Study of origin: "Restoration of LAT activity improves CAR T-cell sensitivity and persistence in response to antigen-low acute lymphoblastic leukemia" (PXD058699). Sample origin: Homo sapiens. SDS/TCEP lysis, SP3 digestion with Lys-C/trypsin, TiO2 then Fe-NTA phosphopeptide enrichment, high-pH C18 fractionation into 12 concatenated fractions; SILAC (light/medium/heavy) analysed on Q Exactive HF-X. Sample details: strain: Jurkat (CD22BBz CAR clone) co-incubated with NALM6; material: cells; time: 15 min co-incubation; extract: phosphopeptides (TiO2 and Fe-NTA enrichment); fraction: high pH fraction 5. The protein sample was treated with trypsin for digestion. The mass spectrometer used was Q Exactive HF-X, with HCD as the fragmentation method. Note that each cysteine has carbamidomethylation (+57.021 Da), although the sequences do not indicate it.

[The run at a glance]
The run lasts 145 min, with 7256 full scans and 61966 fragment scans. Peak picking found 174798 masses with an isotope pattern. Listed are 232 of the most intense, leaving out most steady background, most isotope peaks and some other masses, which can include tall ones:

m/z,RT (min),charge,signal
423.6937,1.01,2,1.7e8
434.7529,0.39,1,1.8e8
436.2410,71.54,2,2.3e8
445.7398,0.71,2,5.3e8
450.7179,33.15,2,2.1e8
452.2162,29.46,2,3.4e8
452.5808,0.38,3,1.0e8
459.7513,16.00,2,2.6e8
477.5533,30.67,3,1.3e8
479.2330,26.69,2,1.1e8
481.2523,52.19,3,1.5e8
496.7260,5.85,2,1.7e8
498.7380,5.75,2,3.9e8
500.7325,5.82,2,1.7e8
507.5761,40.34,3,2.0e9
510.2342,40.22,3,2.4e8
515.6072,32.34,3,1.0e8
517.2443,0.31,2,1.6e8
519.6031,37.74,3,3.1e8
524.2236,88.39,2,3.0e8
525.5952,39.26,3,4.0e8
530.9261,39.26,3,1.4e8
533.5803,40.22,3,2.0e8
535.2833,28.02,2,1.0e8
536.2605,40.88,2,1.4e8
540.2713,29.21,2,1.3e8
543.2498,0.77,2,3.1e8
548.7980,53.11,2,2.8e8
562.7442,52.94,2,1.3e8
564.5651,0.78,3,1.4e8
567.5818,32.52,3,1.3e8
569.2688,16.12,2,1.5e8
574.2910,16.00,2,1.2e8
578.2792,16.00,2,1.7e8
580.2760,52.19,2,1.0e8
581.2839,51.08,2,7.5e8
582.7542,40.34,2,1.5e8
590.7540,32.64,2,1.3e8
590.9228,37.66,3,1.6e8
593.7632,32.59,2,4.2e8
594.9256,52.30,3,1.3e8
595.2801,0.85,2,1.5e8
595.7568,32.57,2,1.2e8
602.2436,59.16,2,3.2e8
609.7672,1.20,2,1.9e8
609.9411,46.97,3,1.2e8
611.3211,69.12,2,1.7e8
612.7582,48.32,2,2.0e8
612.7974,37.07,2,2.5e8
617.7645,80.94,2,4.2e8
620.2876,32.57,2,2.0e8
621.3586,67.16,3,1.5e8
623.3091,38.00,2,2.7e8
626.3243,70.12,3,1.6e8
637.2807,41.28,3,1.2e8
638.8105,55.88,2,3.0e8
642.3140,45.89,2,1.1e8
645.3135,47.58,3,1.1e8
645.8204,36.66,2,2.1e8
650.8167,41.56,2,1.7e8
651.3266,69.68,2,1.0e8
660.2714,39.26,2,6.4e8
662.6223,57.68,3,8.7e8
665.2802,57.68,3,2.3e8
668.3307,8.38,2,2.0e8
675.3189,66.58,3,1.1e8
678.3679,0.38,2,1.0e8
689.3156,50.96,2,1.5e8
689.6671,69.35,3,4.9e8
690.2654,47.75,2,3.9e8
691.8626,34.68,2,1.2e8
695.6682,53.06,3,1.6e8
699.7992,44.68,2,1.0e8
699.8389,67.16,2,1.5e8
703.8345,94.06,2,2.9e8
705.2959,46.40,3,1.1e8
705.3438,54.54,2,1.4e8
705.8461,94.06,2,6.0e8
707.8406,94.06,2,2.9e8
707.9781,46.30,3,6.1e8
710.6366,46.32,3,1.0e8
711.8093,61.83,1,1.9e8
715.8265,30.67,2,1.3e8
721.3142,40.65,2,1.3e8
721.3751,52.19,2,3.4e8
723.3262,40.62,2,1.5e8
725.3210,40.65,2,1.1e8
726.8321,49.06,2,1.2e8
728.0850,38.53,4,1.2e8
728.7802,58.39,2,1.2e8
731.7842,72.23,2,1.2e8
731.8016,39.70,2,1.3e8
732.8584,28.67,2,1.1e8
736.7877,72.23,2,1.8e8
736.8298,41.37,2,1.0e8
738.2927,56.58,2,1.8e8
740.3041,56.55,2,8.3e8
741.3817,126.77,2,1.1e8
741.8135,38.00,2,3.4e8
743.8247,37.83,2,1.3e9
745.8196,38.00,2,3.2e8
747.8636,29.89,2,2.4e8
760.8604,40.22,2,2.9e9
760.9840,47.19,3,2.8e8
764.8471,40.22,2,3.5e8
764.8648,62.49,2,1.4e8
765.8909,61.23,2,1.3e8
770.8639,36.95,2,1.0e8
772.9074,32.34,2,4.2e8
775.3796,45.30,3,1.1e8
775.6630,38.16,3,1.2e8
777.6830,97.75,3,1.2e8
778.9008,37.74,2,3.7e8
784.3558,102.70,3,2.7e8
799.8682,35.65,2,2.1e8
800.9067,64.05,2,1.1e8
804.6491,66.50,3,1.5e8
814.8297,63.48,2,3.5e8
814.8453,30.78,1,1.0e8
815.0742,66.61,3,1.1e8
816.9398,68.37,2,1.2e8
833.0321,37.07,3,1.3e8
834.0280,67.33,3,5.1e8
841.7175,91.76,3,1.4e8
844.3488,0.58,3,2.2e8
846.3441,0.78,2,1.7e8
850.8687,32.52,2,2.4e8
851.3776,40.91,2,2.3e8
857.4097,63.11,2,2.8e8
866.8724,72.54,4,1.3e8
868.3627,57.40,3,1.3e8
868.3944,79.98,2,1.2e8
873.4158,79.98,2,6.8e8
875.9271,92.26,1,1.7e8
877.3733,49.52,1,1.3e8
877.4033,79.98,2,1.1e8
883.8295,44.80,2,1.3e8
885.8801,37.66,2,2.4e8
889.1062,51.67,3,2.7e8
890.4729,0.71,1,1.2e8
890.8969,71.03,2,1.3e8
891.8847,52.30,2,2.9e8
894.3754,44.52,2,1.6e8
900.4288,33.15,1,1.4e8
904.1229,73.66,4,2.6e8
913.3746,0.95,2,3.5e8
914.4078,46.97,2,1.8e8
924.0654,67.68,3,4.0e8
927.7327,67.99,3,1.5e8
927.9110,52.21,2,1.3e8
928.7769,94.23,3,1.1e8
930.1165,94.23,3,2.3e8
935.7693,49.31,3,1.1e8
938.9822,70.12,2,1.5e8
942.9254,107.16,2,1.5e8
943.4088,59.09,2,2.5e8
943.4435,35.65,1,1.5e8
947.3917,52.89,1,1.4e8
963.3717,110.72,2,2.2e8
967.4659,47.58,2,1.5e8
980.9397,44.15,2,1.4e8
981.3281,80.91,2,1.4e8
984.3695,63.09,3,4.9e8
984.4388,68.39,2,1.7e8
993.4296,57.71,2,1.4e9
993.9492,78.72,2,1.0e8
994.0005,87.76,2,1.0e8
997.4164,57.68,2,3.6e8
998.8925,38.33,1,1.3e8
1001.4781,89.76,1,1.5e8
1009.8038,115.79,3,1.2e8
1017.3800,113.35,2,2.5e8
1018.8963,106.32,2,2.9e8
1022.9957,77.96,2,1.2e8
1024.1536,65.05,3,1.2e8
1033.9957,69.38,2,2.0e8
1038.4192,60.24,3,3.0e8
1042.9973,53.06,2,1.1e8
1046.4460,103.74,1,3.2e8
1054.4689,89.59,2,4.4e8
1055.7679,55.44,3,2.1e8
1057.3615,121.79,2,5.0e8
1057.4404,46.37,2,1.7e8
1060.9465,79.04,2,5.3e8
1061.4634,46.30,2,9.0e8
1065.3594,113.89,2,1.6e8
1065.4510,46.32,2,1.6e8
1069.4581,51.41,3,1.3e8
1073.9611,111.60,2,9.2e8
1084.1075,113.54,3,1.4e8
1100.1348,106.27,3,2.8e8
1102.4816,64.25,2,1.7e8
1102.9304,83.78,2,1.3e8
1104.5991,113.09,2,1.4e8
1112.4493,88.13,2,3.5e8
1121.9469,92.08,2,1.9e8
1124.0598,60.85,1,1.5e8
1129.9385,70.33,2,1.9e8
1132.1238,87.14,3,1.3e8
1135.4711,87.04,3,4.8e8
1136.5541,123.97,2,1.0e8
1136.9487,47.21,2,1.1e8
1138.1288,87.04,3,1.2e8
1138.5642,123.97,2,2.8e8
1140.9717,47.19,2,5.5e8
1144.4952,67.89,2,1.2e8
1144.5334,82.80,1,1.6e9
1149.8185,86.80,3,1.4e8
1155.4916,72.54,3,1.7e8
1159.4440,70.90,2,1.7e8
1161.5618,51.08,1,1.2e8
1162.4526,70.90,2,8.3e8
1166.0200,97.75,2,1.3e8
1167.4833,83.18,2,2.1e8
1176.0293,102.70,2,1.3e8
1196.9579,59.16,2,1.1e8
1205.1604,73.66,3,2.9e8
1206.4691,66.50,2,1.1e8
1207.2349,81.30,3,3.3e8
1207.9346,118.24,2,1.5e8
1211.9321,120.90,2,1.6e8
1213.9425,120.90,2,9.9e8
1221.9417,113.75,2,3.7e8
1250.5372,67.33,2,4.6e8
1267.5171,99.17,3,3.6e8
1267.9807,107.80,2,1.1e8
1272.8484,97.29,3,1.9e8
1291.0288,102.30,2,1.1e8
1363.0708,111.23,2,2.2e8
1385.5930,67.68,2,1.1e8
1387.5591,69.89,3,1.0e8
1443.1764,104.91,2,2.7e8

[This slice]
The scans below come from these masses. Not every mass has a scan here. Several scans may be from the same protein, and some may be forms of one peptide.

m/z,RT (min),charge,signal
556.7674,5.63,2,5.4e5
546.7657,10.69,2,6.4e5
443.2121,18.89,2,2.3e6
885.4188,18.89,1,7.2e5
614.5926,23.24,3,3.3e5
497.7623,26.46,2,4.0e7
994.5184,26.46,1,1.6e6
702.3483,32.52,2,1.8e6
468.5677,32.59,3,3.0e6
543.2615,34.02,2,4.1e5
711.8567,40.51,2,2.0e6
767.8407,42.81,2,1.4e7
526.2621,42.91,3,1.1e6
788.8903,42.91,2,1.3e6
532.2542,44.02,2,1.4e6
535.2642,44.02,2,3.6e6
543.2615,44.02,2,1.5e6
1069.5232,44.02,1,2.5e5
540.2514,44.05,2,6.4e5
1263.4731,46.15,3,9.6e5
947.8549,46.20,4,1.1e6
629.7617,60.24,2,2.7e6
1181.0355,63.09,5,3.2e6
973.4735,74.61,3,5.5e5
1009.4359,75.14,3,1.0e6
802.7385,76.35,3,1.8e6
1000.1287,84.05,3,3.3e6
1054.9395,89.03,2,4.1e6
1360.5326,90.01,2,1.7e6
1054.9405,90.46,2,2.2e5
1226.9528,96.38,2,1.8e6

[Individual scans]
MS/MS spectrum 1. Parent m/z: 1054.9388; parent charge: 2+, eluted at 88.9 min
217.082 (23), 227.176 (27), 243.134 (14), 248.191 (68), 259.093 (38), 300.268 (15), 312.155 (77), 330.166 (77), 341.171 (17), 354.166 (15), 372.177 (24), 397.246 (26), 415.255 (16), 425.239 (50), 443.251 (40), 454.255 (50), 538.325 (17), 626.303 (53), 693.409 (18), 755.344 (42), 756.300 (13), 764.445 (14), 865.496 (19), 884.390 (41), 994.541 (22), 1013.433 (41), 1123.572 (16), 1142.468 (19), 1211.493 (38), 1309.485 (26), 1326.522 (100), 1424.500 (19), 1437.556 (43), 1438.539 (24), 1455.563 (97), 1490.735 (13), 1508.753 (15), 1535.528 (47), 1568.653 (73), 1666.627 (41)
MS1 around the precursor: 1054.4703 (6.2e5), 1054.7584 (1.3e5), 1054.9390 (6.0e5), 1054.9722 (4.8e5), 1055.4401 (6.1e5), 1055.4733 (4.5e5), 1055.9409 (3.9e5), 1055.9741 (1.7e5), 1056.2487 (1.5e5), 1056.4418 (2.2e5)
Interpreted peaks:
217.082  b2
227.176  int. LL
243.134  int. LE
259.093  int. EE
312.155  b3-H2O
330.166  b3
341.171  y2
415.255  a4
425.239  b4-H2O
443.251  b4
454.255  y3
538.325  b5-H2O
626.303  y5
755.344  y6
884.390  y7
1013.433  y8
1142.468  y9
1211.493  y10-H3PO4
1309.485  y10
1326.522  y11-H3PO4
1424.500  y11
1455.563  y12-H3PO4
1535.528  y12-H2O
1568.653  y13-H3PO4
1666.627  y13
Candidate: ESLLLEDS(+79.97)EEEEGDLCR(+6.02) [0.99]
Protein: E3 ubiquitin-protein ligase MARCHF7 (MARCHF7, Q9H992)

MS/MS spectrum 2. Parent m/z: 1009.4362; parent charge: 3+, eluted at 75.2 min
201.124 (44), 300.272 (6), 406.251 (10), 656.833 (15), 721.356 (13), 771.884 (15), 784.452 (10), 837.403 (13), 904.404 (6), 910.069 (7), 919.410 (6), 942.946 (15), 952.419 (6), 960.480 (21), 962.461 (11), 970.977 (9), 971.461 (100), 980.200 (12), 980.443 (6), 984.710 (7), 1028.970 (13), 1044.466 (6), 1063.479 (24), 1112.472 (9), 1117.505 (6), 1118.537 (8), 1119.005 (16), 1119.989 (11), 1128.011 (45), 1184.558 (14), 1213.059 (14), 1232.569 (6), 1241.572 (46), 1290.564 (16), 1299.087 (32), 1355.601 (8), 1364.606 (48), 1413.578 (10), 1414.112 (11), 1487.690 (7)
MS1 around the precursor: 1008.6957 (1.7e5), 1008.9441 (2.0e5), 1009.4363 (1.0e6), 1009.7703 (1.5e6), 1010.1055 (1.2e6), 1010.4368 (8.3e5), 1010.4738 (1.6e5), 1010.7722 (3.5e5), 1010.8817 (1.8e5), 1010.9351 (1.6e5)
Interpreted peaks:
201.124  b2
406.251  y3
656.833  y11 2+
721.356  y12 2+
771.884  y13 2+
784.452  y6
837.403  y14 2+
942.946  y16 2+
962.461  y17-H2O 2+
971.461  y17 2+
1028.970  y18 2+
1063.479  y19-H3PO4 2+
1112.472  y19 2+
1128.011  y20-H3PO4 2+
1184.558  y21-H3PO4 2+
1213.059  y22-H3PO4 2+
1241.572  y23-H3PO4 2+
1290.564  y23 2+
1299.087  y24-H3PO4 2+
1364.606  y25-H3PO4 2+
1413.578  y25 2+
1414.112  y26-H3PO4 2+
Candidate: TVMDGGLES(+79.97)DGPNMTENGLEDESR(+6.02)PQR(+6.02) [0.99]
Protein: RNA-binding protein FXR2 (FXR2, P51116)

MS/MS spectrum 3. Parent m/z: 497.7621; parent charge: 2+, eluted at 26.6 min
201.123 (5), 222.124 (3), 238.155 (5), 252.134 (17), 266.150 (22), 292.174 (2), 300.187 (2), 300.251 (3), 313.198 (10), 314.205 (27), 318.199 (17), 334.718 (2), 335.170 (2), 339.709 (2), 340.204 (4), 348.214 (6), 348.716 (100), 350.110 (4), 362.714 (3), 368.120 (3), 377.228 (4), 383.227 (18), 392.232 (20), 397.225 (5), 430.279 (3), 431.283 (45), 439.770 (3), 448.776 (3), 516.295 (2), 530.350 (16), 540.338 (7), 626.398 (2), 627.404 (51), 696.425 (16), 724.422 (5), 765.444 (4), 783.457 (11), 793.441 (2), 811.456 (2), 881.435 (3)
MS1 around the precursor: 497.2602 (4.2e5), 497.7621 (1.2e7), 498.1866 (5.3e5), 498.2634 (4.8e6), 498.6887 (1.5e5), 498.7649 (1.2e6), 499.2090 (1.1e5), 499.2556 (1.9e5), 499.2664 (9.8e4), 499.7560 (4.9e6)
Interpreted peaks:
201.123  b2
300.187  y2-H2O
314.205  y5 2+
318.199  y2
348.716  y6-H3PO4 2+
350.110  b3-H2O
368.120  b3
392.232  y7-H3PO4 2+
431.283  y3
448.776  parent-H3PO4 2+
530.350  y4
627.404  y5
696.425  y6-H3PO4
783.457  y7-H3PO4
881.435  y7
Candidate: LSS(+79.97)PVLHR(+6.02) [0.99]
Protein: Drebrin (DBN1, Q16643)

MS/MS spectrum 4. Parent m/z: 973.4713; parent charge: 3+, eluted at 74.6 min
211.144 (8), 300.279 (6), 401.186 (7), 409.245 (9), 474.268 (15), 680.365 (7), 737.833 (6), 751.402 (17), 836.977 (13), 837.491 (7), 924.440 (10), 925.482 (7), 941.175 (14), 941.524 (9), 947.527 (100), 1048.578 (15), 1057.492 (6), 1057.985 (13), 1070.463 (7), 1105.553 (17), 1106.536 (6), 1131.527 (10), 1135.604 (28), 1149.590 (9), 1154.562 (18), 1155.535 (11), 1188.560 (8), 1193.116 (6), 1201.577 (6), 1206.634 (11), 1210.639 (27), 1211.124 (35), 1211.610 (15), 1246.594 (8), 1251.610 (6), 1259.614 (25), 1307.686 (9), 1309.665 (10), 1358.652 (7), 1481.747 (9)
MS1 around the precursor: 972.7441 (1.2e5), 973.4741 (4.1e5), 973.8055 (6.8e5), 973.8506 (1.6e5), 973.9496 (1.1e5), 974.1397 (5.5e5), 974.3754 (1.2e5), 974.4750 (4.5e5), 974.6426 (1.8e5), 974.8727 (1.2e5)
Interpreted peaks:
211.144  int. PI
401.186  b4
409.245  int. PTPI
474.268  y8 2+
680.365  y5
751.402  y6
947.527  y8
1048.578  y9
1105.553  y21-H3PO4 2+
1135.604  y10
1154.562  y21 2+
1206.634  y11
1210.639  y23-H3PO4 2+
1259.614  y23 2+
1307.686  y12
1309.665  y25-H3PO4 2+
1358.652  y25 2+
1481.747  y14
Candidate: MAPTPIPTR(+6.02)S(+79.97)PSDSSTASTPVAEQIER(+6.02) [0.65]; else MAPTPIPTR(+6.02)SPS(+79.97)DSSTASTPVAEQIER(+6.02) [0.15]; else MAPTPIPT(+79.97)R(+6.02)SPSDSSTASTPVAEQIER(+6.02) [0.05]; else other [0.15]
Protein: Drebrin (DBN1, Q16643)

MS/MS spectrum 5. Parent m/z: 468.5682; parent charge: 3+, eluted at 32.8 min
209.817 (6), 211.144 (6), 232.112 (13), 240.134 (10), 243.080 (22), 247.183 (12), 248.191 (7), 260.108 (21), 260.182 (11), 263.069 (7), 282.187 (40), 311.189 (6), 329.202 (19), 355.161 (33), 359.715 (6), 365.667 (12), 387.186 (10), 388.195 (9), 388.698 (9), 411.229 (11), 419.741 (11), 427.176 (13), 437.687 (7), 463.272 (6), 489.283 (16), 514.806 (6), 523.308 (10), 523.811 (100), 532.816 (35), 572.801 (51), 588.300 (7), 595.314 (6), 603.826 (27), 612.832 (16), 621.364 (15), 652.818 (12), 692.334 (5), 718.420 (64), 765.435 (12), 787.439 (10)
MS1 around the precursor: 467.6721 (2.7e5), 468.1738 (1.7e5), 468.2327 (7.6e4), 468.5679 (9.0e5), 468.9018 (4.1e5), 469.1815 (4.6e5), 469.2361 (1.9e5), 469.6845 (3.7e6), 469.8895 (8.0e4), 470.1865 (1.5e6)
Interpreted peaks:
211.144  int. PL
232.112  a2
260.108  b2
260.182  int. PR(+6.02)
282.187  y2
311.189  y5 2+
359.715  y6 2+
411.229  y3
523.811  y9-H3PO4 2+
572.801  y9 2+
588.300  b5-H3PO4
603.826  y10-H3PO4 2+
621.364  y5
652.818  y10 2+
718.420  y6
787.439  y7-H3PO4
Candidate: VCPR(+6.02)S(+79.97)PPLETR(+6.02) [0.99]
Protein: Transcription regulator protein BACH2 (BACH2, Q9BYV9)

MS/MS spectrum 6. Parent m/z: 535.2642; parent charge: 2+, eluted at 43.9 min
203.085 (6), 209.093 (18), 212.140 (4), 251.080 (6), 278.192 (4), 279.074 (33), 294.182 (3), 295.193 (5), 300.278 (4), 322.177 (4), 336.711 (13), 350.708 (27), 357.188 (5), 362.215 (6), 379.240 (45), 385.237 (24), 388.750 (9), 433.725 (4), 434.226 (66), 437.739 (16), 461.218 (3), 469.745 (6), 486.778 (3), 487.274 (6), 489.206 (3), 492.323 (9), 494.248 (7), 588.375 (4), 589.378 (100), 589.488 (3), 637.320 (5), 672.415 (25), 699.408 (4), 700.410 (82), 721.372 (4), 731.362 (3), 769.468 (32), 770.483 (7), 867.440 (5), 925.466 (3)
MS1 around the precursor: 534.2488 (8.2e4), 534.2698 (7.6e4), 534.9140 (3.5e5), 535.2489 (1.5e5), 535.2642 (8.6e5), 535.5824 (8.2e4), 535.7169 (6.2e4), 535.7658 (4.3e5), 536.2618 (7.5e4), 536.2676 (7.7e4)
Interpreted peaks:
203.085  b2
251.080  int. PT(+79.97)-CO
279.074  int. PT(+79.97)
295.193  y5 2+
336.711  y6-H3PO4 2+
362.215  y3-NH3
379.240  y3
385.237  y7-H3PO4 2+
434.226  y7 2+
469.745  y8 2+
492.323  y4
589.378  y5
672.415  y6-H3PO4
769.468  y7-H3PO4
867.440  y7
Candidate: MAPT(+79.97)PIPTR(+6.02) [0.99]
Protein: Drebrin (DBN1, Q16643)

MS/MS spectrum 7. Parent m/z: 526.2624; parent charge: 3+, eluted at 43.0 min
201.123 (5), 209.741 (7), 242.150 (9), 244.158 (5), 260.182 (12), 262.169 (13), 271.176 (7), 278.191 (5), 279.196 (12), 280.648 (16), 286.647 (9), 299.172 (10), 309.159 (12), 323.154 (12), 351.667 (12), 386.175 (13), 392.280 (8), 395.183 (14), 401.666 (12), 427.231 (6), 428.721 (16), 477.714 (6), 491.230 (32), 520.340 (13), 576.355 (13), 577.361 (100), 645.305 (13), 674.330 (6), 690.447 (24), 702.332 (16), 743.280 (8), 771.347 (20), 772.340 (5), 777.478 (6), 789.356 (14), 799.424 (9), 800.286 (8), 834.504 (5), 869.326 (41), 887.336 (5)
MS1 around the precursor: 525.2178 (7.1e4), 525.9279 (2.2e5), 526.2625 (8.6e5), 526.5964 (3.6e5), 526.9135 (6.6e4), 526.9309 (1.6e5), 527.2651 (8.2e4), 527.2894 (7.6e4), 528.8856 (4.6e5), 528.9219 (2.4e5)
Interpreted peaks:
201.123  int. SL
242.150  int. LQ
262.169  y2-NH3
279.196  y2
299.172  int. LGGA
323.154  b7-H3PO4 2+
351.667  b8-H3PO4 2+
392.280  y3
395.183  b9-H3PO4 2+
491.230  b5-H3PO4
520.340  y5
577.361  y6
645.305  b7-H3PO4
690.447  y7
702.332  b8-H3PO4
743.280  b7
777.478  y8
789.356  b9-H3PO4
834.504  y9
869.326  b9-H2O
887.336  b9
Candidate: DSR(+6.02)GS(+79.97)PGGSLGGALQK(+4.03) [0.85]; else DS(+79.97)R(+6.02)GSPGGSLGGALQK(+4.03) [0.10]
Protein: Inversin (INVS, Q9Y283)

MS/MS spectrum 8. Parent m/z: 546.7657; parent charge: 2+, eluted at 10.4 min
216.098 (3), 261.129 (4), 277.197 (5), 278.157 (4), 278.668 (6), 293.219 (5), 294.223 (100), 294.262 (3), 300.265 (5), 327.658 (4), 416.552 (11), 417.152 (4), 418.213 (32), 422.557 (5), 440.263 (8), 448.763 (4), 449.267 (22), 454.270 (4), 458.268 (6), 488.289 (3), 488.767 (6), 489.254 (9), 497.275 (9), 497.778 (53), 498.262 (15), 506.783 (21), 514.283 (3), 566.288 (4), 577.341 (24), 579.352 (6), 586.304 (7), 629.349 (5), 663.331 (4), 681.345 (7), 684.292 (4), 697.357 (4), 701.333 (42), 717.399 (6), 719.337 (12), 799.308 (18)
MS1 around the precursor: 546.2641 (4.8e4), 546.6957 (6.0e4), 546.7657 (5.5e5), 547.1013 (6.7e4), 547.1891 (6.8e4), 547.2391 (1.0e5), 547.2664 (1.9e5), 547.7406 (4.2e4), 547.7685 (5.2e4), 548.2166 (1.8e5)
Interpreted peaks:
261.129  b2-NH3
277.197  y2-NH3
278.157  b2
294.223  y2
418.213  b4-H3PO4
440.263  y8-H3PO4 2+
489.254  y8 2+
497.778  parent-H3PO4 2+
577.341  y5
586.304  b6-H3PO4
701.333  b7-H3PO4
717.399  y7-H3PO4
799.308  b7
Candidate: DR(+6.02)AS(+79.97)PADLR(+6.02) [0.99]
Protein: E3 ubiquitin-protein ligase TRIM35 (TRIM35, Q9UPQ4)

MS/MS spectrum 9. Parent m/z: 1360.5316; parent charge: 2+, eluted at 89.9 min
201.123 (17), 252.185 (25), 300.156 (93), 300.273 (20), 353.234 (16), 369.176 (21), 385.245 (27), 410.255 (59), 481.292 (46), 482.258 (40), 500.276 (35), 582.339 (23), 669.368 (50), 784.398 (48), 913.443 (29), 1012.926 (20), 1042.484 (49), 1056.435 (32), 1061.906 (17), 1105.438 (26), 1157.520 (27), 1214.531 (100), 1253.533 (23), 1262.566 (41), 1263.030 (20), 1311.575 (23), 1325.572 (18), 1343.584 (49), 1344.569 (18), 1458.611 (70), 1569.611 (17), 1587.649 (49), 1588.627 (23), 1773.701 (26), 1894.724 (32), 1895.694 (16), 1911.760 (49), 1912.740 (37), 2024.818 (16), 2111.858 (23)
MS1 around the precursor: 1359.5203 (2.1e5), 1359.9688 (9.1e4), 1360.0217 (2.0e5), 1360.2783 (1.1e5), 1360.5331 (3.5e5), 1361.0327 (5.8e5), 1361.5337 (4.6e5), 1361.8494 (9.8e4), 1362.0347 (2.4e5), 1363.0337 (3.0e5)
Interpreted peaks:
201.123  int. IS
252.185  y2
300.156  b3
353.234  y3
410.255  y4
481.292  y5
482.258  b5-H2O
500.276  b5
582.339  y6
669.368  y7
784.398  y8
913.443  y9
1042.484  y10
1061.906  y20-H3PO4 2+
1105.438  y21-H3PO4 2+
1157.520  y11
1214.531  y12
1325.572  y13-H2O
1343.584  y13
1458.611  y14
1587.649  y15
1773.701  y17
Candidate: ALDISLS(+79.97)S(+79.97)GEEDEGDEEDSTAGTTK(+4.03) [0.90]
Protein: pre-rRNA 2'-O-ribose RNA methyltransferase FTSJ3 (FTSJ3, Q8IY81)

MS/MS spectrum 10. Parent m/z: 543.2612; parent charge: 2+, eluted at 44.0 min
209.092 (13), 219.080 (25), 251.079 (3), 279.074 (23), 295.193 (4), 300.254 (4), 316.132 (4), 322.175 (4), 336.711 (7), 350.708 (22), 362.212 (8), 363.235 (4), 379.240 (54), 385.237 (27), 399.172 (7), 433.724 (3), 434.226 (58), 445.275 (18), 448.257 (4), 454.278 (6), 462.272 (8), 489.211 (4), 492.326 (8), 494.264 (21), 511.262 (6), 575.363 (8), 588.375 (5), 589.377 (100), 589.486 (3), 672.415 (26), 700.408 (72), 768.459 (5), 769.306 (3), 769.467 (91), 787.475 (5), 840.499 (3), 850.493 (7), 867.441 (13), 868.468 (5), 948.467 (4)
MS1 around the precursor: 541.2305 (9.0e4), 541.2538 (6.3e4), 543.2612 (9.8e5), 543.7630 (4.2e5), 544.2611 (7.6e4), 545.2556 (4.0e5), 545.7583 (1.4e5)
Compared with scan 6, this peptide measures about 15.99 Da heavier. Recurring here: scan 6's y3, y4, y5, y5 2+, y7 and y7 2+. Shifted by that mass: scan 6's b2 to 219.080.
Interpreted peaks:
219.080  b2
251.079  int. PT(+79.97)-CO
279.074  int. PT(+79.97)
295.193  y5 2+
316.132  b3
336.711  y6-H3PO4 2+
362.212  y3-NH3
379.240  y3
385.237  y7-H3PO4 2+
399.172  b4-H3PO4
434.226  y7 2+
489.211  int. PT(+79.97)PI
492.326  y4
511.262  parent-CH4SO 2+
589.377  y5
672.415  y6-H3PO4
769.467  y7-H3PO4
840.499  y8-H3PO4
867.441  y7
Candidate: M(+15.99)APT(+79.97)PIPTR(+6.02) [0.99]
Protein: Drebrin (DBN1, Q16643)

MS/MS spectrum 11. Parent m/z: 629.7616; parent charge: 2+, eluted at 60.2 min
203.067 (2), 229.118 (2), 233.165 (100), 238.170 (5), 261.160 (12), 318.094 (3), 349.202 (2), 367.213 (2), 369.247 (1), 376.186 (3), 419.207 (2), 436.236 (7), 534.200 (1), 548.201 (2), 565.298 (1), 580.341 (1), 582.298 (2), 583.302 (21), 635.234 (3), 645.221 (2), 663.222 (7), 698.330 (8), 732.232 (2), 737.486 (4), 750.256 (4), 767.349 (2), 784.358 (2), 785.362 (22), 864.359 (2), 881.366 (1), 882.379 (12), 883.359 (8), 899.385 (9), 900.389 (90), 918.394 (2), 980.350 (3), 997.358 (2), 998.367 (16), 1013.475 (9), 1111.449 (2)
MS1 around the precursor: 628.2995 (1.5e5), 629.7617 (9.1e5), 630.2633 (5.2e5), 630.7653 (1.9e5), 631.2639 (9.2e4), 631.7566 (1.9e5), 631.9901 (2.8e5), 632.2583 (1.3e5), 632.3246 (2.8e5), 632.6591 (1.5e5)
Interpreted peaks:
203.067  int. DS
229.118  int. ID
233.165  a2
238.170  y2
261.160  b2
318.094  int. DSD
349.202  y3-H2O
367.213  y3
376.186  b3
436.236  y4-H3PO4
583.302  y5-H3PO4
698.330  y6-H3PO4
785.362  y7-H3PO4
900.389  y8-H3PO4
980.350  y8-H2O
998.367  y8
1013.475  y9-H3PO4
1111.449  y9
Candidate: FIDSDFS(+79.97)ESK(+4.03) [0.98]
Protein: Transcription factor Dp-2 (TFDP2, Q14188)

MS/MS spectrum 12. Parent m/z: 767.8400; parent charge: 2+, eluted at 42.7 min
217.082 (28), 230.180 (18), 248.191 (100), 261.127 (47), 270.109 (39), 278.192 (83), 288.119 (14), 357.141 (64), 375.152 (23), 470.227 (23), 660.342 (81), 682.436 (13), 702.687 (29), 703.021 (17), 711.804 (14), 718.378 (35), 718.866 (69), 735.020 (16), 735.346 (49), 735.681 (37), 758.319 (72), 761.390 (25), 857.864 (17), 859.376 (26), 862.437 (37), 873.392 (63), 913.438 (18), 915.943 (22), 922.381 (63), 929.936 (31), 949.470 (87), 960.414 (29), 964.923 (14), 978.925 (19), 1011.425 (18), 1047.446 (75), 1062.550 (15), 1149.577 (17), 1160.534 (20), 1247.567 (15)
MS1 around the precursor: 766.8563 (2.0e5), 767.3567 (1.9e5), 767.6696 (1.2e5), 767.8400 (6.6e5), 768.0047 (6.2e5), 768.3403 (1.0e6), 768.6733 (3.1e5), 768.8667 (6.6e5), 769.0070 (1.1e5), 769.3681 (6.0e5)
Interpreted peaks:
217.082  b2
270.109  b3-H2O
278.192  y2
288.119  b3
357.141  b4-H2O
375.152  b4
470.227  b5-H2O
660.342  y6-H3PO4
758.319  y6
761.390  y7-H3PO4
862.437  y8-H3PO4
949.470  y9-H3PO4
960.414  y8
1047.446  y9
1062.550  y10-H3PO4
1149.577  y11-H3PO4
1160.534  y10
1247.567  y11
Candidate: DTASLSTTPSES(+79.97)PR(+6.02) [0.95]
Protein: Gephyrin (GPHN, Q9NQX3)

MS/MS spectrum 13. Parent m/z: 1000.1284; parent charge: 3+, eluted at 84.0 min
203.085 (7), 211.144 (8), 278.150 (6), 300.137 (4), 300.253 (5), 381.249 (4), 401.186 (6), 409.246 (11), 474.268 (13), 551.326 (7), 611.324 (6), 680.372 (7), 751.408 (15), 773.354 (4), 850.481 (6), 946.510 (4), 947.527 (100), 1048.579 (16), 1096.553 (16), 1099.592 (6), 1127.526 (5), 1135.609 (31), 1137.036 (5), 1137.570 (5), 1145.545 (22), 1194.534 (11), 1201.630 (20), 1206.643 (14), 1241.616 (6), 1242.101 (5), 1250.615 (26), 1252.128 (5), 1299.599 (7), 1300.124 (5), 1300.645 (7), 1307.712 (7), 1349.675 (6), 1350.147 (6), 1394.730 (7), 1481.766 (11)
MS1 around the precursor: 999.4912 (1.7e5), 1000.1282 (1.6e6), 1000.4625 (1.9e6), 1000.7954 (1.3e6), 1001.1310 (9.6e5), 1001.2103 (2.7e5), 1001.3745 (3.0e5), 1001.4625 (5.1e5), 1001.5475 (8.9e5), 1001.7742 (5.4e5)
Interpreted peaks:
203.085  b2
211.144  int. PI
300.137  b3
401.186  b4
409.246  int. PTPI
474.268  y8 2+
551.326  y4
611.324  b6
680.372  y5
751.408  y6
850.481  y7
947.527  y8
1048.579  y9
1135.609  y10
1145.545  y21-H3PO4 2+
1194.534  y21 2+
1206.643  y11
1250.615  y23-H3PO4 2+
1299.599  y23 2+
1307.712  y12
1349.675  y25-H3PO4 2+
1394.730  y13
1481.766  y14
Candidate: MAPTPIPTR(+6.02)S(+79.97)PS(+79.97)DSSTASTPVAEQIER(+6.02) [0.45]; else MAPTPIPT(+79.97)R(+6.02)S(+79.97)PSDSSTASTPVAEQIER(+6.02) [0.30]; else MAPTPIPTR(+6.02)S(+79.97)PSDS(+79.97)STASTPVAEQIER(+6.02) [0.10]; else MAPTPIPT(+79.97)R(+6.02)SPS(+79.97)DSSTASTPVAEQIER(+6.02) [0.05]
Protein: Drebrin (DBN1, Q16643)

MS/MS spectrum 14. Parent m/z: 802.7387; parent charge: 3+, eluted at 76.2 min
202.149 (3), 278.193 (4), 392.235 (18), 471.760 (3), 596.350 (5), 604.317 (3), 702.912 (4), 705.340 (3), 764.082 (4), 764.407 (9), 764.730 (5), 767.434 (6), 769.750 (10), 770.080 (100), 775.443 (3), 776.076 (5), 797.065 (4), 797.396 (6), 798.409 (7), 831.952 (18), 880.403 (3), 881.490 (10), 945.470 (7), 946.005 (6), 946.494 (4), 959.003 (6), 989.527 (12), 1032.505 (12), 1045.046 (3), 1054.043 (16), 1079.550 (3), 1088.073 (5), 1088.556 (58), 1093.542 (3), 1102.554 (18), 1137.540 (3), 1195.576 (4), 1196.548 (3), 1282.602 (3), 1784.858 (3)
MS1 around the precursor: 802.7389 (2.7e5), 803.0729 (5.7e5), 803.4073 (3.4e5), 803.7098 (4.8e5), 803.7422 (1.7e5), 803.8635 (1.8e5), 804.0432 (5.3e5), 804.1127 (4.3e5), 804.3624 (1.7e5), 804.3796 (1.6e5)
Interpreted peaks:
202.149  b2-H3PO4
278.193  y2
392.235  y3
596.350  y10 2+
604.317  y5
702.912  y13 2+
767.434  y14 2+
770.080  parent-H3PO4 3+
797.065  parent-NH3 3+
797.396  parent-NH3 3+ isotope
831.952  y15 2+
881.490  y16 2+
946.005  y17 2+
959.003  b18-H3PO4 2+
989.527  y18 2+
1045.046  y19-H2O 2+
1054.043  y19 2+
1088.556  y20-H3PO4 2+
1137.540  y20 2+
Candidate: K(+4.03)S(+79.97)ESEVEEAAAIIAQR(+6.02)PDNPR(+6.02) [0.95]
Protein: Drebrin (DBN1, Q16643)

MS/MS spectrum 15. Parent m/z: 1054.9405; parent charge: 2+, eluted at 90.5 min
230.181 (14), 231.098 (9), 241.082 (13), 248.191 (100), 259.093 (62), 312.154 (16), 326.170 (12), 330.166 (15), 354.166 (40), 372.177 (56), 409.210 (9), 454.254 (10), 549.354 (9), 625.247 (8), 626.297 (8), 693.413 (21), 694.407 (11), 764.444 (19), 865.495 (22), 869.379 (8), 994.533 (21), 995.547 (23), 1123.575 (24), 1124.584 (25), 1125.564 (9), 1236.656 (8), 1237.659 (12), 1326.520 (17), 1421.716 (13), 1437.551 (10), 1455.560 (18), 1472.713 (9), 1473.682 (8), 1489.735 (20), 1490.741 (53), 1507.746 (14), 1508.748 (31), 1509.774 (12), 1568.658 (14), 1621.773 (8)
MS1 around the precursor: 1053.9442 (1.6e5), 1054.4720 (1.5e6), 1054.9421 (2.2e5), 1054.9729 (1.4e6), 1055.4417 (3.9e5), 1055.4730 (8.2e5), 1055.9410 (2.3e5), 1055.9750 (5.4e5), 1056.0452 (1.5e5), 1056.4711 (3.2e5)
The same precursor as scan 1, but 2 min later. Shared peaks include that scan's b3, y3 and y5.
Interpreted peaks:
312.154  b3-H2O
330.166  b3
454.254  y3
626.297  y5
1326.520  y11-H3PO4
1455.560  y12-H3PO4
1568.658  y13-H3PO4
Candidate: ESLLLEDS(+79.97)EEEEGDLCR(+6.02) [0.90]
Protein: E3 ubiquitin-protein ligase MARCHF7 (MARCHF7, Q9H992)

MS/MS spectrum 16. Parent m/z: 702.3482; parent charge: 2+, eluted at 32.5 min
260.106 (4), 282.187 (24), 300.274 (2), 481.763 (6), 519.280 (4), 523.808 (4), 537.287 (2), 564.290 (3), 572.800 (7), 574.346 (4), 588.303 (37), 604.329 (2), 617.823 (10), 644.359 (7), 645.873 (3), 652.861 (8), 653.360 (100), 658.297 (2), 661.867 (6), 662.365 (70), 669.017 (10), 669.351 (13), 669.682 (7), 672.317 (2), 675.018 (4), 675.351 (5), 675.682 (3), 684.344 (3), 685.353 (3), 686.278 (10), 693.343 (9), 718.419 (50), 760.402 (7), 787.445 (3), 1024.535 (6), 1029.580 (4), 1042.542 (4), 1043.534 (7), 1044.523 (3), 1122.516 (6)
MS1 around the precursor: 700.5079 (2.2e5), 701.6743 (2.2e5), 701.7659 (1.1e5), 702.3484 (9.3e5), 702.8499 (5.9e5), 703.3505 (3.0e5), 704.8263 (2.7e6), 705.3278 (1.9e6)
Same neutral mass as scan 5, in a different charge state and at about the same time. Shared peaks include that scan's b2, y2, y6 and y9 2+.
Interpreted peaks:
260.106  b2
282.187  y2
519.280  b4
523.808  y9-H3PO4 2+
564.290  y9-NH3 2+
572.800  y9 2+
588.303  b5-H3PO4
653.360  parent-H3PO4 2+
685.353  b6-H3PO4
686.278  b5
693.343  parent-H2O 2+
718.419  y6
787.445  y7-H3PO4
1024.535  b9-H3PO4
1122.516  b9
Candidate: VCPR(+6.02)S(+79.97)PPLETR(+6.02) [0.99]
Protein: Transcription regulator protein BACH2 (BACH2, Q9BYV9)

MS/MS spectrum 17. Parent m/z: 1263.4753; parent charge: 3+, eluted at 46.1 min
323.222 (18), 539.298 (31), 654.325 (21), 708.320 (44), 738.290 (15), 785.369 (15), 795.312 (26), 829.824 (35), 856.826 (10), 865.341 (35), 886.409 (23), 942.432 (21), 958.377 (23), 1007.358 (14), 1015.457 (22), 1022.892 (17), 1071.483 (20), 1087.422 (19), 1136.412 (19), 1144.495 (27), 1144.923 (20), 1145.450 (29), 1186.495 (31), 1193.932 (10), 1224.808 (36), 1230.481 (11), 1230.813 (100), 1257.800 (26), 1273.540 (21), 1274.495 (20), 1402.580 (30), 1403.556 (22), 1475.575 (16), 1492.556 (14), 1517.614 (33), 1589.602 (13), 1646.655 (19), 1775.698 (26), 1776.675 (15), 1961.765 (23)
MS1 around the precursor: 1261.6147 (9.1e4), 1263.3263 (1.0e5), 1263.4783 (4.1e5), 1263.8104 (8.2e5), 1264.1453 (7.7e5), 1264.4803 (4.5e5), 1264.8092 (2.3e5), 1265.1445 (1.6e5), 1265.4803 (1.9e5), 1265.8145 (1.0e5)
Interpreted peaks:
323.222  y3
539.298  y5
654.325  y6
708.320  b6
738.290  b12 2+
785.369  y7
795.312  b13 2+
829.824  b14-H3PO4 2+
865.341  b15-H3PO4 2+
886.409  y8
942.432  b8
958.377  b17-H3PO4 2+
1007.358  b17 2+
1015.457  y9
1022.892  b18-H3PO4 2+
1071.483  b9
1087.422  b19-H3PO4 2+
1136.412  b19 2+
1144.495  y10
1144.923  b20-H3PO4 2+
1186.495  b10
1193.932  b20 2+
1230.813  parent-H3PO4 3+
1257.800  parent-NH3 3+
1273.540  y11
1402.580  y12
1475.575  b12
1517.614  y13
1589.602  b13
1646.655  y14
1775.698  y15
1961.765  y17
Candidate: DAACQR(+6.02)PHEDCENS(+79.97)AGEEEDEEEETMDSETAK(+4.03) [0.99]
Protein: Transcription regulator protein BACH2 (BACH2, Q9BYV9)

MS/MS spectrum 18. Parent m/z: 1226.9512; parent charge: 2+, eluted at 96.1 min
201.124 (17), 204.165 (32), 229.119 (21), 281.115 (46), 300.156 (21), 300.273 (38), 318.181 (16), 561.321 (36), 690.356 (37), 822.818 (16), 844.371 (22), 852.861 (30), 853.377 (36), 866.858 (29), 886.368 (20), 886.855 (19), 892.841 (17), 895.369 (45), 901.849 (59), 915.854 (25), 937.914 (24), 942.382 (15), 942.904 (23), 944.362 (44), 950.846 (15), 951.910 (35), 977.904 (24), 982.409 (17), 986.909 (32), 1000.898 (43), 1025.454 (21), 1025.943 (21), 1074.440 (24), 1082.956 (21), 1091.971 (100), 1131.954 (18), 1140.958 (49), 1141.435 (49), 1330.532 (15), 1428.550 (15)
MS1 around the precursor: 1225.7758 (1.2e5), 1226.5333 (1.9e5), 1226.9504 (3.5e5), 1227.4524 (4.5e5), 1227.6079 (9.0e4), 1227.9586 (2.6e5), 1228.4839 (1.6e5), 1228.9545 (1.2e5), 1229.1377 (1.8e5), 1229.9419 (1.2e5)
Interpreted peaks: nothing assigned
Candidate: no peptide assigned

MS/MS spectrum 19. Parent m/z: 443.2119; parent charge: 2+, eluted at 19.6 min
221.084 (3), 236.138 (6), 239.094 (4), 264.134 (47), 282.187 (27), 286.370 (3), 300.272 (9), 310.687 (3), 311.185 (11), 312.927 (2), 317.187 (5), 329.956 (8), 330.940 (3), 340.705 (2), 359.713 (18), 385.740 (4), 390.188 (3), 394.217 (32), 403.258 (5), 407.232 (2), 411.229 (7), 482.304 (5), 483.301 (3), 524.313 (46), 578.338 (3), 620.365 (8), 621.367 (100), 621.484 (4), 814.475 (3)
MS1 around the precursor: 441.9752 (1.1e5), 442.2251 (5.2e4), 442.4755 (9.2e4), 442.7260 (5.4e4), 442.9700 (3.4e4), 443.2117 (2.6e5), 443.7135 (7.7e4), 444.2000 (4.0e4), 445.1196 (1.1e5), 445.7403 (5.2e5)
Against scan 5, this peptide measures about 518.27 Da lighter. Recurring here: scan 5's y2, y3, y5, y5 2+ and y6 2+.
Interpreted peaks:
264.134  b3-H3PO4
282.187  y2
311.185  y5 2+
359.713  y6 2+
411.229  y3
524.313  y4
621.367  y5
Candidate: S(+79.97)PPLETR(+6.02) [0.99]
Protein: Transcription regulator protein BACH2 (BACH2, Q9BYV9)

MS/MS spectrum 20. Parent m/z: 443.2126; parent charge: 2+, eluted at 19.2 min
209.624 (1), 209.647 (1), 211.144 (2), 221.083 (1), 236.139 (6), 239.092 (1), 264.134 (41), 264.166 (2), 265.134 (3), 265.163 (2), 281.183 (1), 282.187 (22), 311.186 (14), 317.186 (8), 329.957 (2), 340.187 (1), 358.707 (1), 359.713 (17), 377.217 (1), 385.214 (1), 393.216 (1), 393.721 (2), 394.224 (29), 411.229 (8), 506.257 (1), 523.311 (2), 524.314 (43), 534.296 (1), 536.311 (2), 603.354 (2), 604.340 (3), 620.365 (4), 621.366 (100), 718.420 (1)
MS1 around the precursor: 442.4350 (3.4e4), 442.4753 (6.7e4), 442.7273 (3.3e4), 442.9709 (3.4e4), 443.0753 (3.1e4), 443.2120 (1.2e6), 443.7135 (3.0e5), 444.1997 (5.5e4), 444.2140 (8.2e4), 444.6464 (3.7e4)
Same precursor as scan 19 and at about the same time. The peaks in common include scan 19's y2, y3, y4, y5, y5 2+ and y6 2+.
Interpreted peaks:
211.144  int. PL
264.134  b3-H3PO4
265.163  y2-NH3
282.187  y2
311.186  y5 2+
340.187  int. PLE
359.713  y6 2+
377.217  b4-H3PO4
393.216  y3-H2O
394.224  parent-H3PO4 2+
411.229  y3
506.257  b5-H3PO4
524.314  y4
603.354  y5-H2O
604.340  y5-NH3
621.366  y5
718.420  y6
Candidate: S(+79.97)PPLETR(+6.02) [0.99]
Protein: Transcription regulator protein BACH2 (BACH2, Q9BYV9)

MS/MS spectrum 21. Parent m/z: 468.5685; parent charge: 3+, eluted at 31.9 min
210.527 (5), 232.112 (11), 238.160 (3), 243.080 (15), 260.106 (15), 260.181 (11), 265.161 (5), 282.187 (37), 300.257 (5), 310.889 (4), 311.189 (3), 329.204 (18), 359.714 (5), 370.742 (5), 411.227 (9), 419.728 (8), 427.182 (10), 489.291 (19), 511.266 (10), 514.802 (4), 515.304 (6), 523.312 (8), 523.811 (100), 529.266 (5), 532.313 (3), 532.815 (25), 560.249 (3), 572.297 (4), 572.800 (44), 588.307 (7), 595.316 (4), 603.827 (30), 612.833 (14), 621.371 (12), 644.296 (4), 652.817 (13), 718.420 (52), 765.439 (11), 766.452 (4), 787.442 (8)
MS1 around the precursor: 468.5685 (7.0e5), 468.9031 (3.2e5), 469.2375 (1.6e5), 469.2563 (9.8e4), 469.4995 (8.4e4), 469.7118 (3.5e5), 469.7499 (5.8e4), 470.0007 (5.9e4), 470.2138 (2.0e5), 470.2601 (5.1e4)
Same precursor as scan 5. Shared peaks include scan 5's y2, y3, y5, y5 2+, y6, y6 2+, y9 2+ and y10 2+.
Interpreted peaks:
232.112  a2
260.106  b2
260.181  int. PR(+6.02)
265.161  y2-NH3
282.187  y2
311.189  y5 2+
359.714  y6 2+
411.227  y3
427.182  int. PR(+6.02)S(+79.97)
523.811  y9-H3PO4 2+
572.800  y9 2+
588.307  b5-H3PO4
603.827  y10-H3PO4 2+
621.371  y5
644.296  y10-NH3 2+
652.817  y10 2+
718.420  y6
787.442  y7-H3PO4
Candidate: VCPR(+6.02)S(+79.97)PPLETR(+6.02) [0.99]
Protein: Transcription regulator protein BACH2 (BACH2, Q9BYV9)

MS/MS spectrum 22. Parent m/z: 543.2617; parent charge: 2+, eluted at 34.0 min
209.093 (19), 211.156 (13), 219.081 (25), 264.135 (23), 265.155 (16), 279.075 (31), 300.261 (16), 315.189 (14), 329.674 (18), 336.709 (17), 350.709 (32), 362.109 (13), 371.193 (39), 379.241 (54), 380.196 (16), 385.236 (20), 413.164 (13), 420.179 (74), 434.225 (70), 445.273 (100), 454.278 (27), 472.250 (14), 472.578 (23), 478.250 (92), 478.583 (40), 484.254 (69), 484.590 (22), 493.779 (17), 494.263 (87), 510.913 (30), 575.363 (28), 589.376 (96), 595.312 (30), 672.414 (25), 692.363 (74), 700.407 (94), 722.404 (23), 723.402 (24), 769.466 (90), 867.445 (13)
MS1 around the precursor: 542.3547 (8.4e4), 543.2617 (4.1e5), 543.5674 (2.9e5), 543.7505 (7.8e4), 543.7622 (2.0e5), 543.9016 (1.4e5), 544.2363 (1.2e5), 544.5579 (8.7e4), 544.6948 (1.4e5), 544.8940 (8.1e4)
Same precursor as scan 10, but 10 min earlier. Shared peaks include that scan's b2, y3, y5, y7 and y7 2+.
Interpreted peaks:
219.081  b2
336.709  y6-H3PO4 2+
379.241  y3
385.236  y7-H3PO4 2+
434.225  y7 2+
589.376  y5
672.414  y6-H3PO4
769.466  y7-H3PO4
867.445  y7
Candidate: M(+15.99)APT(+79.97)PIPTR(+6.02) [0.99]
Protein: Drebrin (DBN1, Q16643)

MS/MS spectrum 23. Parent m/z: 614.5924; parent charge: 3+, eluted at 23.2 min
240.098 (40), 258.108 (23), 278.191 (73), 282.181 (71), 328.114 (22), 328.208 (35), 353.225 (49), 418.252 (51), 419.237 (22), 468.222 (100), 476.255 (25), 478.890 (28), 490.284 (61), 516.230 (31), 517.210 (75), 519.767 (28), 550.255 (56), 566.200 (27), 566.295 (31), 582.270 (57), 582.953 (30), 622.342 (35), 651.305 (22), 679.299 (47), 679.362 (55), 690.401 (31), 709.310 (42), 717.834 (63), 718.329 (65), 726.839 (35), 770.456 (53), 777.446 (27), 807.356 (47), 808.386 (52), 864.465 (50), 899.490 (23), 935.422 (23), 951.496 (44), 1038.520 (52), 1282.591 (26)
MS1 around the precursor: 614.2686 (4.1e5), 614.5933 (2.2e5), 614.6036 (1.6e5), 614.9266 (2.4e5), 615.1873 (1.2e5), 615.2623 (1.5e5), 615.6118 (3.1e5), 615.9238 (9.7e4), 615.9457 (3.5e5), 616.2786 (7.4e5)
Interpreted peaks:
353.225  y3
476.255  y9 2+
490.284  y4
519.767  y10 2+
690.401  y6
726.839  y14-H3PO4 2+
864.465  y8
951.496  y9
1038.520  y10
1282.591  y12
Candidate: AGYS(+79.97)TDESSSSSLHATR(+6.02) [0.65]; else AGYST(+79.97)DESSSSSLHATR(+6.02) [0.30]
Protein: RNA-binding protein FXR2 (FXR2, P51116)

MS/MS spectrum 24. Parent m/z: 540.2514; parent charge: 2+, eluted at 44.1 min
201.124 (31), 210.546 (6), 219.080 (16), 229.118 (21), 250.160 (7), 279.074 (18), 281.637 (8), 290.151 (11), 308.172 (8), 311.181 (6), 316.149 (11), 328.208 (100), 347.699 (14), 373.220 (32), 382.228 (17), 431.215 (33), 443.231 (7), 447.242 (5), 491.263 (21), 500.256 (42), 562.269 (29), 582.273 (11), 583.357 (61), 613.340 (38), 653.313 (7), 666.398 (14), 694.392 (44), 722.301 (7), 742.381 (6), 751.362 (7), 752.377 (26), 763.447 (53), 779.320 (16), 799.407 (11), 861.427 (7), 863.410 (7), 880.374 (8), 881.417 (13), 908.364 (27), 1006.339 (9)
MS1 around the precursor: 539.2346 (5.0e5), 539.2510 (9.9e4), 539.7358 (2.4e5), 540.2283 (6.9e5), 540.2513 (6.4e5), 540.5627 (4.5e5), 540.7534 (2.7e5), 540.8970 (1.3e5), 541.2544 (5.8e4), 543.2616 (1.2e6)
Compared with scan 10, this peptide measures about 6.02 Da lighter. Shared peaks include that scan's b2. Shifted by that mass, divided by the ion's charge: that scan's y3 to 373.220, y5 to 583.357, y7 to 861.427, y7 2+ to 431.215.
Interpreted peaks:
219.080  b2
373.220  y3
382.228  y7-H3PO4 2+
431.215  y7 2+
491.263  parent-H3PO4 2+
583.357  y5
666.398  y6-H3PO4
763.447  y7-H3PO4
861.427  y7
Candidate: M(+15.99)APT(+79.97)PIPTR [0.99]
Protein: Drebrin (DBN1, Q16643)

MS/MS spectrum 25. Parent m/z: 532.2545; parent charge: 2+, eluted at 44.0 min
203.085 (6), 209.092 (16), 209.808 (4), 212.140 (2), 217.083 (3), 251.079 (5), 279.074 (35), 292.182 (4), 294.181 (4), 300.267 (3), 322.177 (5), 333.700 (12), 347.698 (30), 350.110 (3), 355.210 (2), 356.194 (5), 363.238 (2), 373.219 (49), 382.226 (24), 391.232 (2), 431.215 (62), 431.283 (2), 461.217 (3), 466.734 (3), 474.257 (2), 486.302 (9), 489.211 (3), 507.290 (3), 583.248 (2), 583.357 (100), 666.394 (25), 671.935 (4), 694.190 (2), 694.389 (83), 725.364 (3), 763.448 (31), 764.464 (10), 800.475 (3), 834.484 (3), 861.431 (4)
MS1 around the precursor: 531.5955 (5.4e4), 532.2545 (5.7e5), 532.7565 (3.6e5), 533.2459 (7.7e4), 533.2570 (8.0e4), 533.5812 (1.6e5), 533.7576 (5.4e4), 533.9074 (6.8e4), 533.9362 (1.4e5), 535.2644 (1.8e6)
Relative to scan 6, this peptide measures about 6.02 Da lighter. Shared peaks include that scan's b2. Moved by the same mass, divided by the ion's charge: scan 6's y3 to 373.219, y4 to 486.302, y5 to 583.357, y5 2+ to 292.182, y7 to 861.431.
Interpreted peaks:
203.085  b2
251.079  int. PT(+79.97)-CO
279.074  int. PT(+79.97)
292.182  y5 2+
333.700  y6-H3PO4 2+
350.110  int. APT(+79.97)
355.210  y3-H2O
356.194  y3-NH3
373.219  y3
382.226  y7-H3PO4 2+
431.215  y7 2+
466.734  y8 2+
486.302  y4
489.211  int. PT(+79.97)PI
583.357  y5
666.394  y6-H3PO4
763.448  y7-H3PO4
834.484  y8-H3PO4
861.431  y7
Candidate: MAPT(+79.97)PIPTR [0.99]
Protein: Drebrin (DBN1, Q16643)

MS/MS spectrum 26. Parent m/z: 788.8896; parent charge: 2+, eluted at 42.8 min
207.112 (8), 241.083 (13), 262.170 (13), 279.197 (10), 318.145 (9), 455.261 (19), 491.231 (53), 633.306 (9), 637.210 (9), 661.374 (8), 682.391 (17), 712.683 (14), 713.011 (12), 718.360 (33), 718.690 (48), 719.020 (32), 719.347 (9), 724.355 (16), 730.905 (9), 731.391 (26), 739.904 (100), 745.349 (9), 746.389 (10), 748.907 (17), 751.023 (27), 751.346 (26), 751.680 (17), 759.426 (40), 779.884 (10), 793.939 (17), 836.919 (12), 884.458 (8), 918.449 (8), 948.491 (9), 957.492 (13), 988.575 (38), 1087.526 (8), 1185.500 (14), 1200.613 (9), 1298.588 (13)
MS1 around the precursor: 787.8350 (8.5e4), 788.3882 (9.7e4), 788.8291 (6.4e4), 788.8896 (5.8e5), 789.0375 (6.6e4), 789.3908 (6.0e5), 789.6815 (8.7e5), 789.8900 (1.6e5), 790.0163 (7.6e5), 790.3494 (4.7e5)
Interpreted peaks:
262.170  y2-NH3
279.197  y2
491.231  b5-H3PO4
682.391  y15-H3PO4 2+
739.904  parent-H3PO4 2+
779.884  parent-H2O 2+
988.575  y11
1087.526  b13-H3PO4
1185.500  b13
1200.613  b14-H3PO4
1298.588  b14
Candidate: DSR(+6.02)GS(+79.97)PGGSLGGALQK(+4.03) [0.85]; else other [0.15]
Protein: Inversin (INVS, Q9Y283)

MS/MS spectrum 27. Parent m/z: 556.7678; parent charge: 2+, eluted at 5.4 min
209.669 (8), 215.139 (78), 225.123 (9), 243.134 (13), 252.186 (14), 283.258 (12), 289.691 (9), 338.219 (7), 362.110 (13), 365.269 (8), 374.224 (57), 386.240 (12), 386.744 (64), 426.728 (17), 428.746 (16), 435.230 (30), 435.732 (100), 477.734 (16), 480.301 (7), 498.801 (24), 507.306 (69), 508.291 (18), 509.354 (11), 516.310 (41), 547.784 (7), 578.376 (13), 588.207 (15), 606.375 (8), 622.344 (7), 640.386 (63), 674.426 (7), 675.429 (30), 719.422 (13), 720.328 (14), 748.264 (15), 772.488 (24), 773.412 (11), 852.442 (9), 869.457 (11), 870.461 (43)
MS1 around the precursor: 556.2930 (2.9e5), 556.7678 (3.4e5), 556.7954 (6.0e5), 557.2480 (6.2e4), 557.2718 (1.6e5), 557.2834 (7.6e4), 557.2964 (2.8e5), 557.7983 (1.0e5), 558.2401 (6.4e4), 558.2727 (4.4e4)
Interpreted peaks:
252.186  y2
365.269  y3
428.746  y8-H3PO4 2+
477.734  y8 2+
480.301  y4
719.422  y7-H3PO4
748.264  b7
Candidate: ASHS(+79.97)AVDITK(+4.03) [0.85]; else other [0.15]
Protein: Gephyrin (GPHN, Q9NQX3)

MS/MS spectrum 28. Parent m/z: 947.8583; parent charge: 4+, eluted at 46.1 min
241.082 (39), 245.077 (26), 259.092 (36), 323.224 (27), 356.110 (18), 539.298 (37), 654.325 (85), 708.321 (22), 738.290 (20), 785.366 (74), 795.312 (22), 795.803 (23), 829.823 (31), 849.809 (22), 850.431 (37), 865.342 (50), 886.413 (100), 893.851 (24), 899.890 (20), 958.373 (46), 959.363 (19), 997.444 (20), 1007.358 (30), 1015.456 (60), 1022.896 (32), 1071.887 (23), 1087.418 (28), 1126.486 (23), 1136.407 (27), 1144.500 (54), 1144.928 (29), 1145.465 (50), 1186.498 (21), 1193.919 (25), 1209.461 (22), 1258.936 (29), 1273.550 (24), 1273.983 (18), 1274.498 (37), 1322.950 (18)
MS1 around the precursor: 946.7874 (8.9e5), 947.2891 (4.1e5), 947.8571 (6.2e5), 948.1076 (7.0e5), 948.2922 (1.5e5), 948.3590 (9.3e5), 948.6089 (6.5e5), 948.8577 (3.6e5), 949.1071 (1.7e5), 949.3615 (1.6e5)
Same neutral mass as scan 17, at another charge and at about the same time. Recurring here: that scan's y3, y5, y6, y7, y8, y9, y10 and y11.
Interpreted peaks:
241.082  int. EE-H2O
245.077  int. ED
259.092  int. EE
323.224  y3
539.298  y5
654.325  y6
708.321  b6
738.290  b12 2+
785.366  y7
795.312  b13 2+
829.823  b14-H3PO4 2+
865.342  b15-H3PO4 2+
886.413  y8
893.851  b16-H3PO4 2+
958.373  b17-H3PO4 2+
997.444  y9-H2O
1007.358  b17 2+
1015.456  y9
1022.896  b18-H3PO4 2+
1071.887  b18 2+
1087.418  b19-H3PO4 2+
1126.486  y10-H2O
1136.407  b19 2+
1144.500  y10
1144.928  b20-H3PO4 2+
1186.498  b10
1193.919  b20 2+
1209.461  b21-H3PO4 2+
1273.550  y11
1273.983  b22-H3PO4 2+
Candidate: DAACQR(+6.02)PHEDCENS(+79.97)AGEEEDEEEETMDSETAK(+4.03) [0.99]
Protein: Transcription regulator protein BACH2 (BACH2, Q9BYV9)

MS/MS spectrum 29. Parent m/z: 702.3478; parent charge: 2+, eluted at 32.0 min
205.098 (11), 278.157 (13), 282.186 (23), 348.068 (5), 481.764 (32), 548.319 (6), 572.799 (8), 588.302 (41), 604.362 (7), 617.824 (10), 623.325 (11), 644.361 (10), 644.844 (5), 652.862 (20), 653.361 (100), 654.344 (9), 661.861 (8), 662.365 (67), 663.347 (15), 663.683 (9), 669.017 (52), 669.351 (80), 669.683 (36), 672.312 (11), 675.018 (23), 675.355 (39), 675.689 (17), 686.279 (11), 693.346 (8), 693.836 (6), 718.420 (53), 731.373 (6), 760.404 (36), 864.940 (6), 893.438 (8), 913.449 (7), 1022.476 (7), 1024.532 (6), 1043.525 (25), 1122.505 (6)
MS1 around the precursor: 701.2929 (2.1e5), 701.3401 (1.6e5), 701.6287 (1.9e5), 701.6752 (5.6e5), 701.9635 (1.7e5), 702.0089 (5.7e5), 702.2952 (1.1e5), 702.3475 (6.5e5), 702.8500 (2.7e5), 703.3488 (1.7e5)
Interpreted peaks:
282.186  y2
572.799  y9 2+
588.302  b5-H3PO4
653.361  parent-H3PO4 2+
686.279  b5
693.346  parent-H2O 2+
693.836  parent-NH3 2+
718.420  y6
1024.532  b9-H3PO4
1122.505  b9
Candidate: VCPR(+6.02)S(+79.97)PPLETR(+6.02) [0.45]; else other [0.55]
Protein: Transcription regulator protein BACH2 (BACH2, Q9BYV9), if the peptide is right

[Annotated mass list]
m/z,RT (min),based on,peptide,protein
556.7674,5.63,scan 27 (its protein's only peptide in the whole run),ASHS(+79.97)AVDITK(+4.03),GPHN (rests on one peptide)
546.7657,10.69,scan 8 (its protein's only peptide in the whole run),DR(+6.02)AS(+79.97)PADLR(+6.02),TRIM35 (rests on one peptide)
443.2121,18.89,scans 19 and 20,S(+79.97)PPLETR(+6.02),BACH2
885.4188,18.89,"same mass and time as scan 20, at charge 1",S(+79.97)PPLETR(+6.02),BACH2
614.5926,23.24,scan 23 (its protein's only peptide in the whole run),AGYS(+79.97)TDESSSSSLHATR(+6.02) (site uncertain),FXR2 (rests on one peptide)
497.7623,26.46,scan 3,LSS(+79.97)PVLHR(+6.02),DBN1
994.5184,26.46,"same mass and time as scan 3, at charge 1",LSS(+79.97)PVLHR(+6.02),DBN1
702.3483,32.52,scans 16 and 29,VCPR(+6.02)S(+79.97)PPLETR(+6.02),BACH2
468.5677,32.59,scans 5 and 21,VCPR(+6.02)S(+79.97)PPLETR(+6.02),BACH2
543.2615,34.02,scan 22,M(+15.99)APT(+79.97)PIPTR(+6.02),DBN1
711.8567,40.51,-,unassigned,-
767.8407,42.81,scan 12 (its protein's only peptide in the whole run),DTASLSTTPSES(+79.97)PR(+6.02),GPHN (rests on one peptide)
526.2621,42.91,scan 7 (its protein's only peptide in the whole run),DSR(+6.02)GS(+79.97)PGGSLGGALQK(+4.03) (site uncertain),INVS (rests on one peptide)
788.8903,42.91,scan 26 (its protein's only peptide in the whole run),DSR(+6.02)GS(+79.97)PGGSLGGALQK(+4.03),INVS (rests on one peptide)
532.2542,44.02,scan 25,MAPT(+79.97)PIPTR,DBN1
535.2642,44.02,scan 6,MAPT(+79.97)PIPTR(+6.02),DBN1
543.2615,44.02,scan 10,M(+15.99)APT(+79.97)PIPTR(+6.02),DBN1
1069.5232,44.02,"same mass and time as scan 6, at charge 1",MAPT(+79.97)PIPTR(+6.02),DBN1
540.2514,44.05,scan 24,M(+15.99)APT(+79.97)PIPTR,DBN1
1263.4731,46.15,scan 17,DAACQR(+6.02)PHEDCENS(+79.97)AGEEEDEEEETMDSETAK(+4.03),BACH2
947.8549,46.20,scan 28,DAACQR(+6.02)PHEDCENS(+79.97)AGEEEDEEEETMDSETAK(+4.03),BACH2
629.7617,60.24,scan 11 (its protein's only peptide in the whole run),FIDSDFS(+79.97)ESK(+4.03),TFDP2 (rests on one peptide)
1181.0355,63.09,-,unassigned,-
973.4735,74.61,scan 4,MAPTPIPTR(+6.02)S(+79.97)PSDSSTASTPVAEQIER(+6.02) (site uncertain),DBN1
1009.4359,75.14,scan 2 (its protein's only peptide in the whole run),TVMDGGLES(+79.97)DGPNMTENGLEDESR(+6.02)PQR(+6.02),FXR2 (rests on one peptide)
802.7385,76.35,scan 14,K(+4.03)S(+79.97)ESEVEEAAAIIAQR(+6.02)PDNPR(+6.02),DBN1
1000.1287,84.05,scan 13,MAPTPIPTR(+6.02)S(+79.97)PS(+79.97)DSSTASTPVAEQIER(+6.02) (site uncertain),DBN1
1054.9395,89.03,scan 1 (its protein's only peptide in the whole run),ESLLLEDS(+79.97)EEEEGDLCR(+6.02),MARCHF7 (rests on one peptide)
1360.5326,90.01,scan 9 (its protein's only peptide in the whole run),ALDISLS(+79.97)S(+79.97)GEEDEGDEEDSTAGTTK(+4.03),FTSJ3 (rests on one peptide)
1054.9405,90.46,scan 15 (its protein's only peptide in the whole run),ESLLLEDS(+79.97)EEEEGDLCR(+6.02),MARCHF7 (rests on one peptide)
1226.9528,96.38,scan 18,unassigned,-

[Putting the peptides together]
- Scans 2 and 23: 2 peptides of RNA-binding protein FXR2 (FXR2, P51116). These scans cover residues 407-423 and 558-584 of its 673 residues.
- Scans 3, 4, 6, 10, 13, 14, 22, 24 and 25: 4 peptides of Drebrin (DBN1, Q16643). These scans cover residues 140-147, 271-291 and 328-354 of its 649 residues.
- Scans 5, 16, 17, 19, 20, 21 and 28: 3 peptides of Transcription regulator protein BACH2 (BACH2, Q9BYV9). These scans cover residues 146-177 and 506-516 of its 841 residues. Scan 29 may belong here too.
- Scans 12 and 27: 2 peptides of Gephyrin (GPHN, Q9NQX3). These scans cover residues 259-272 and 302-311 of its 736 residues.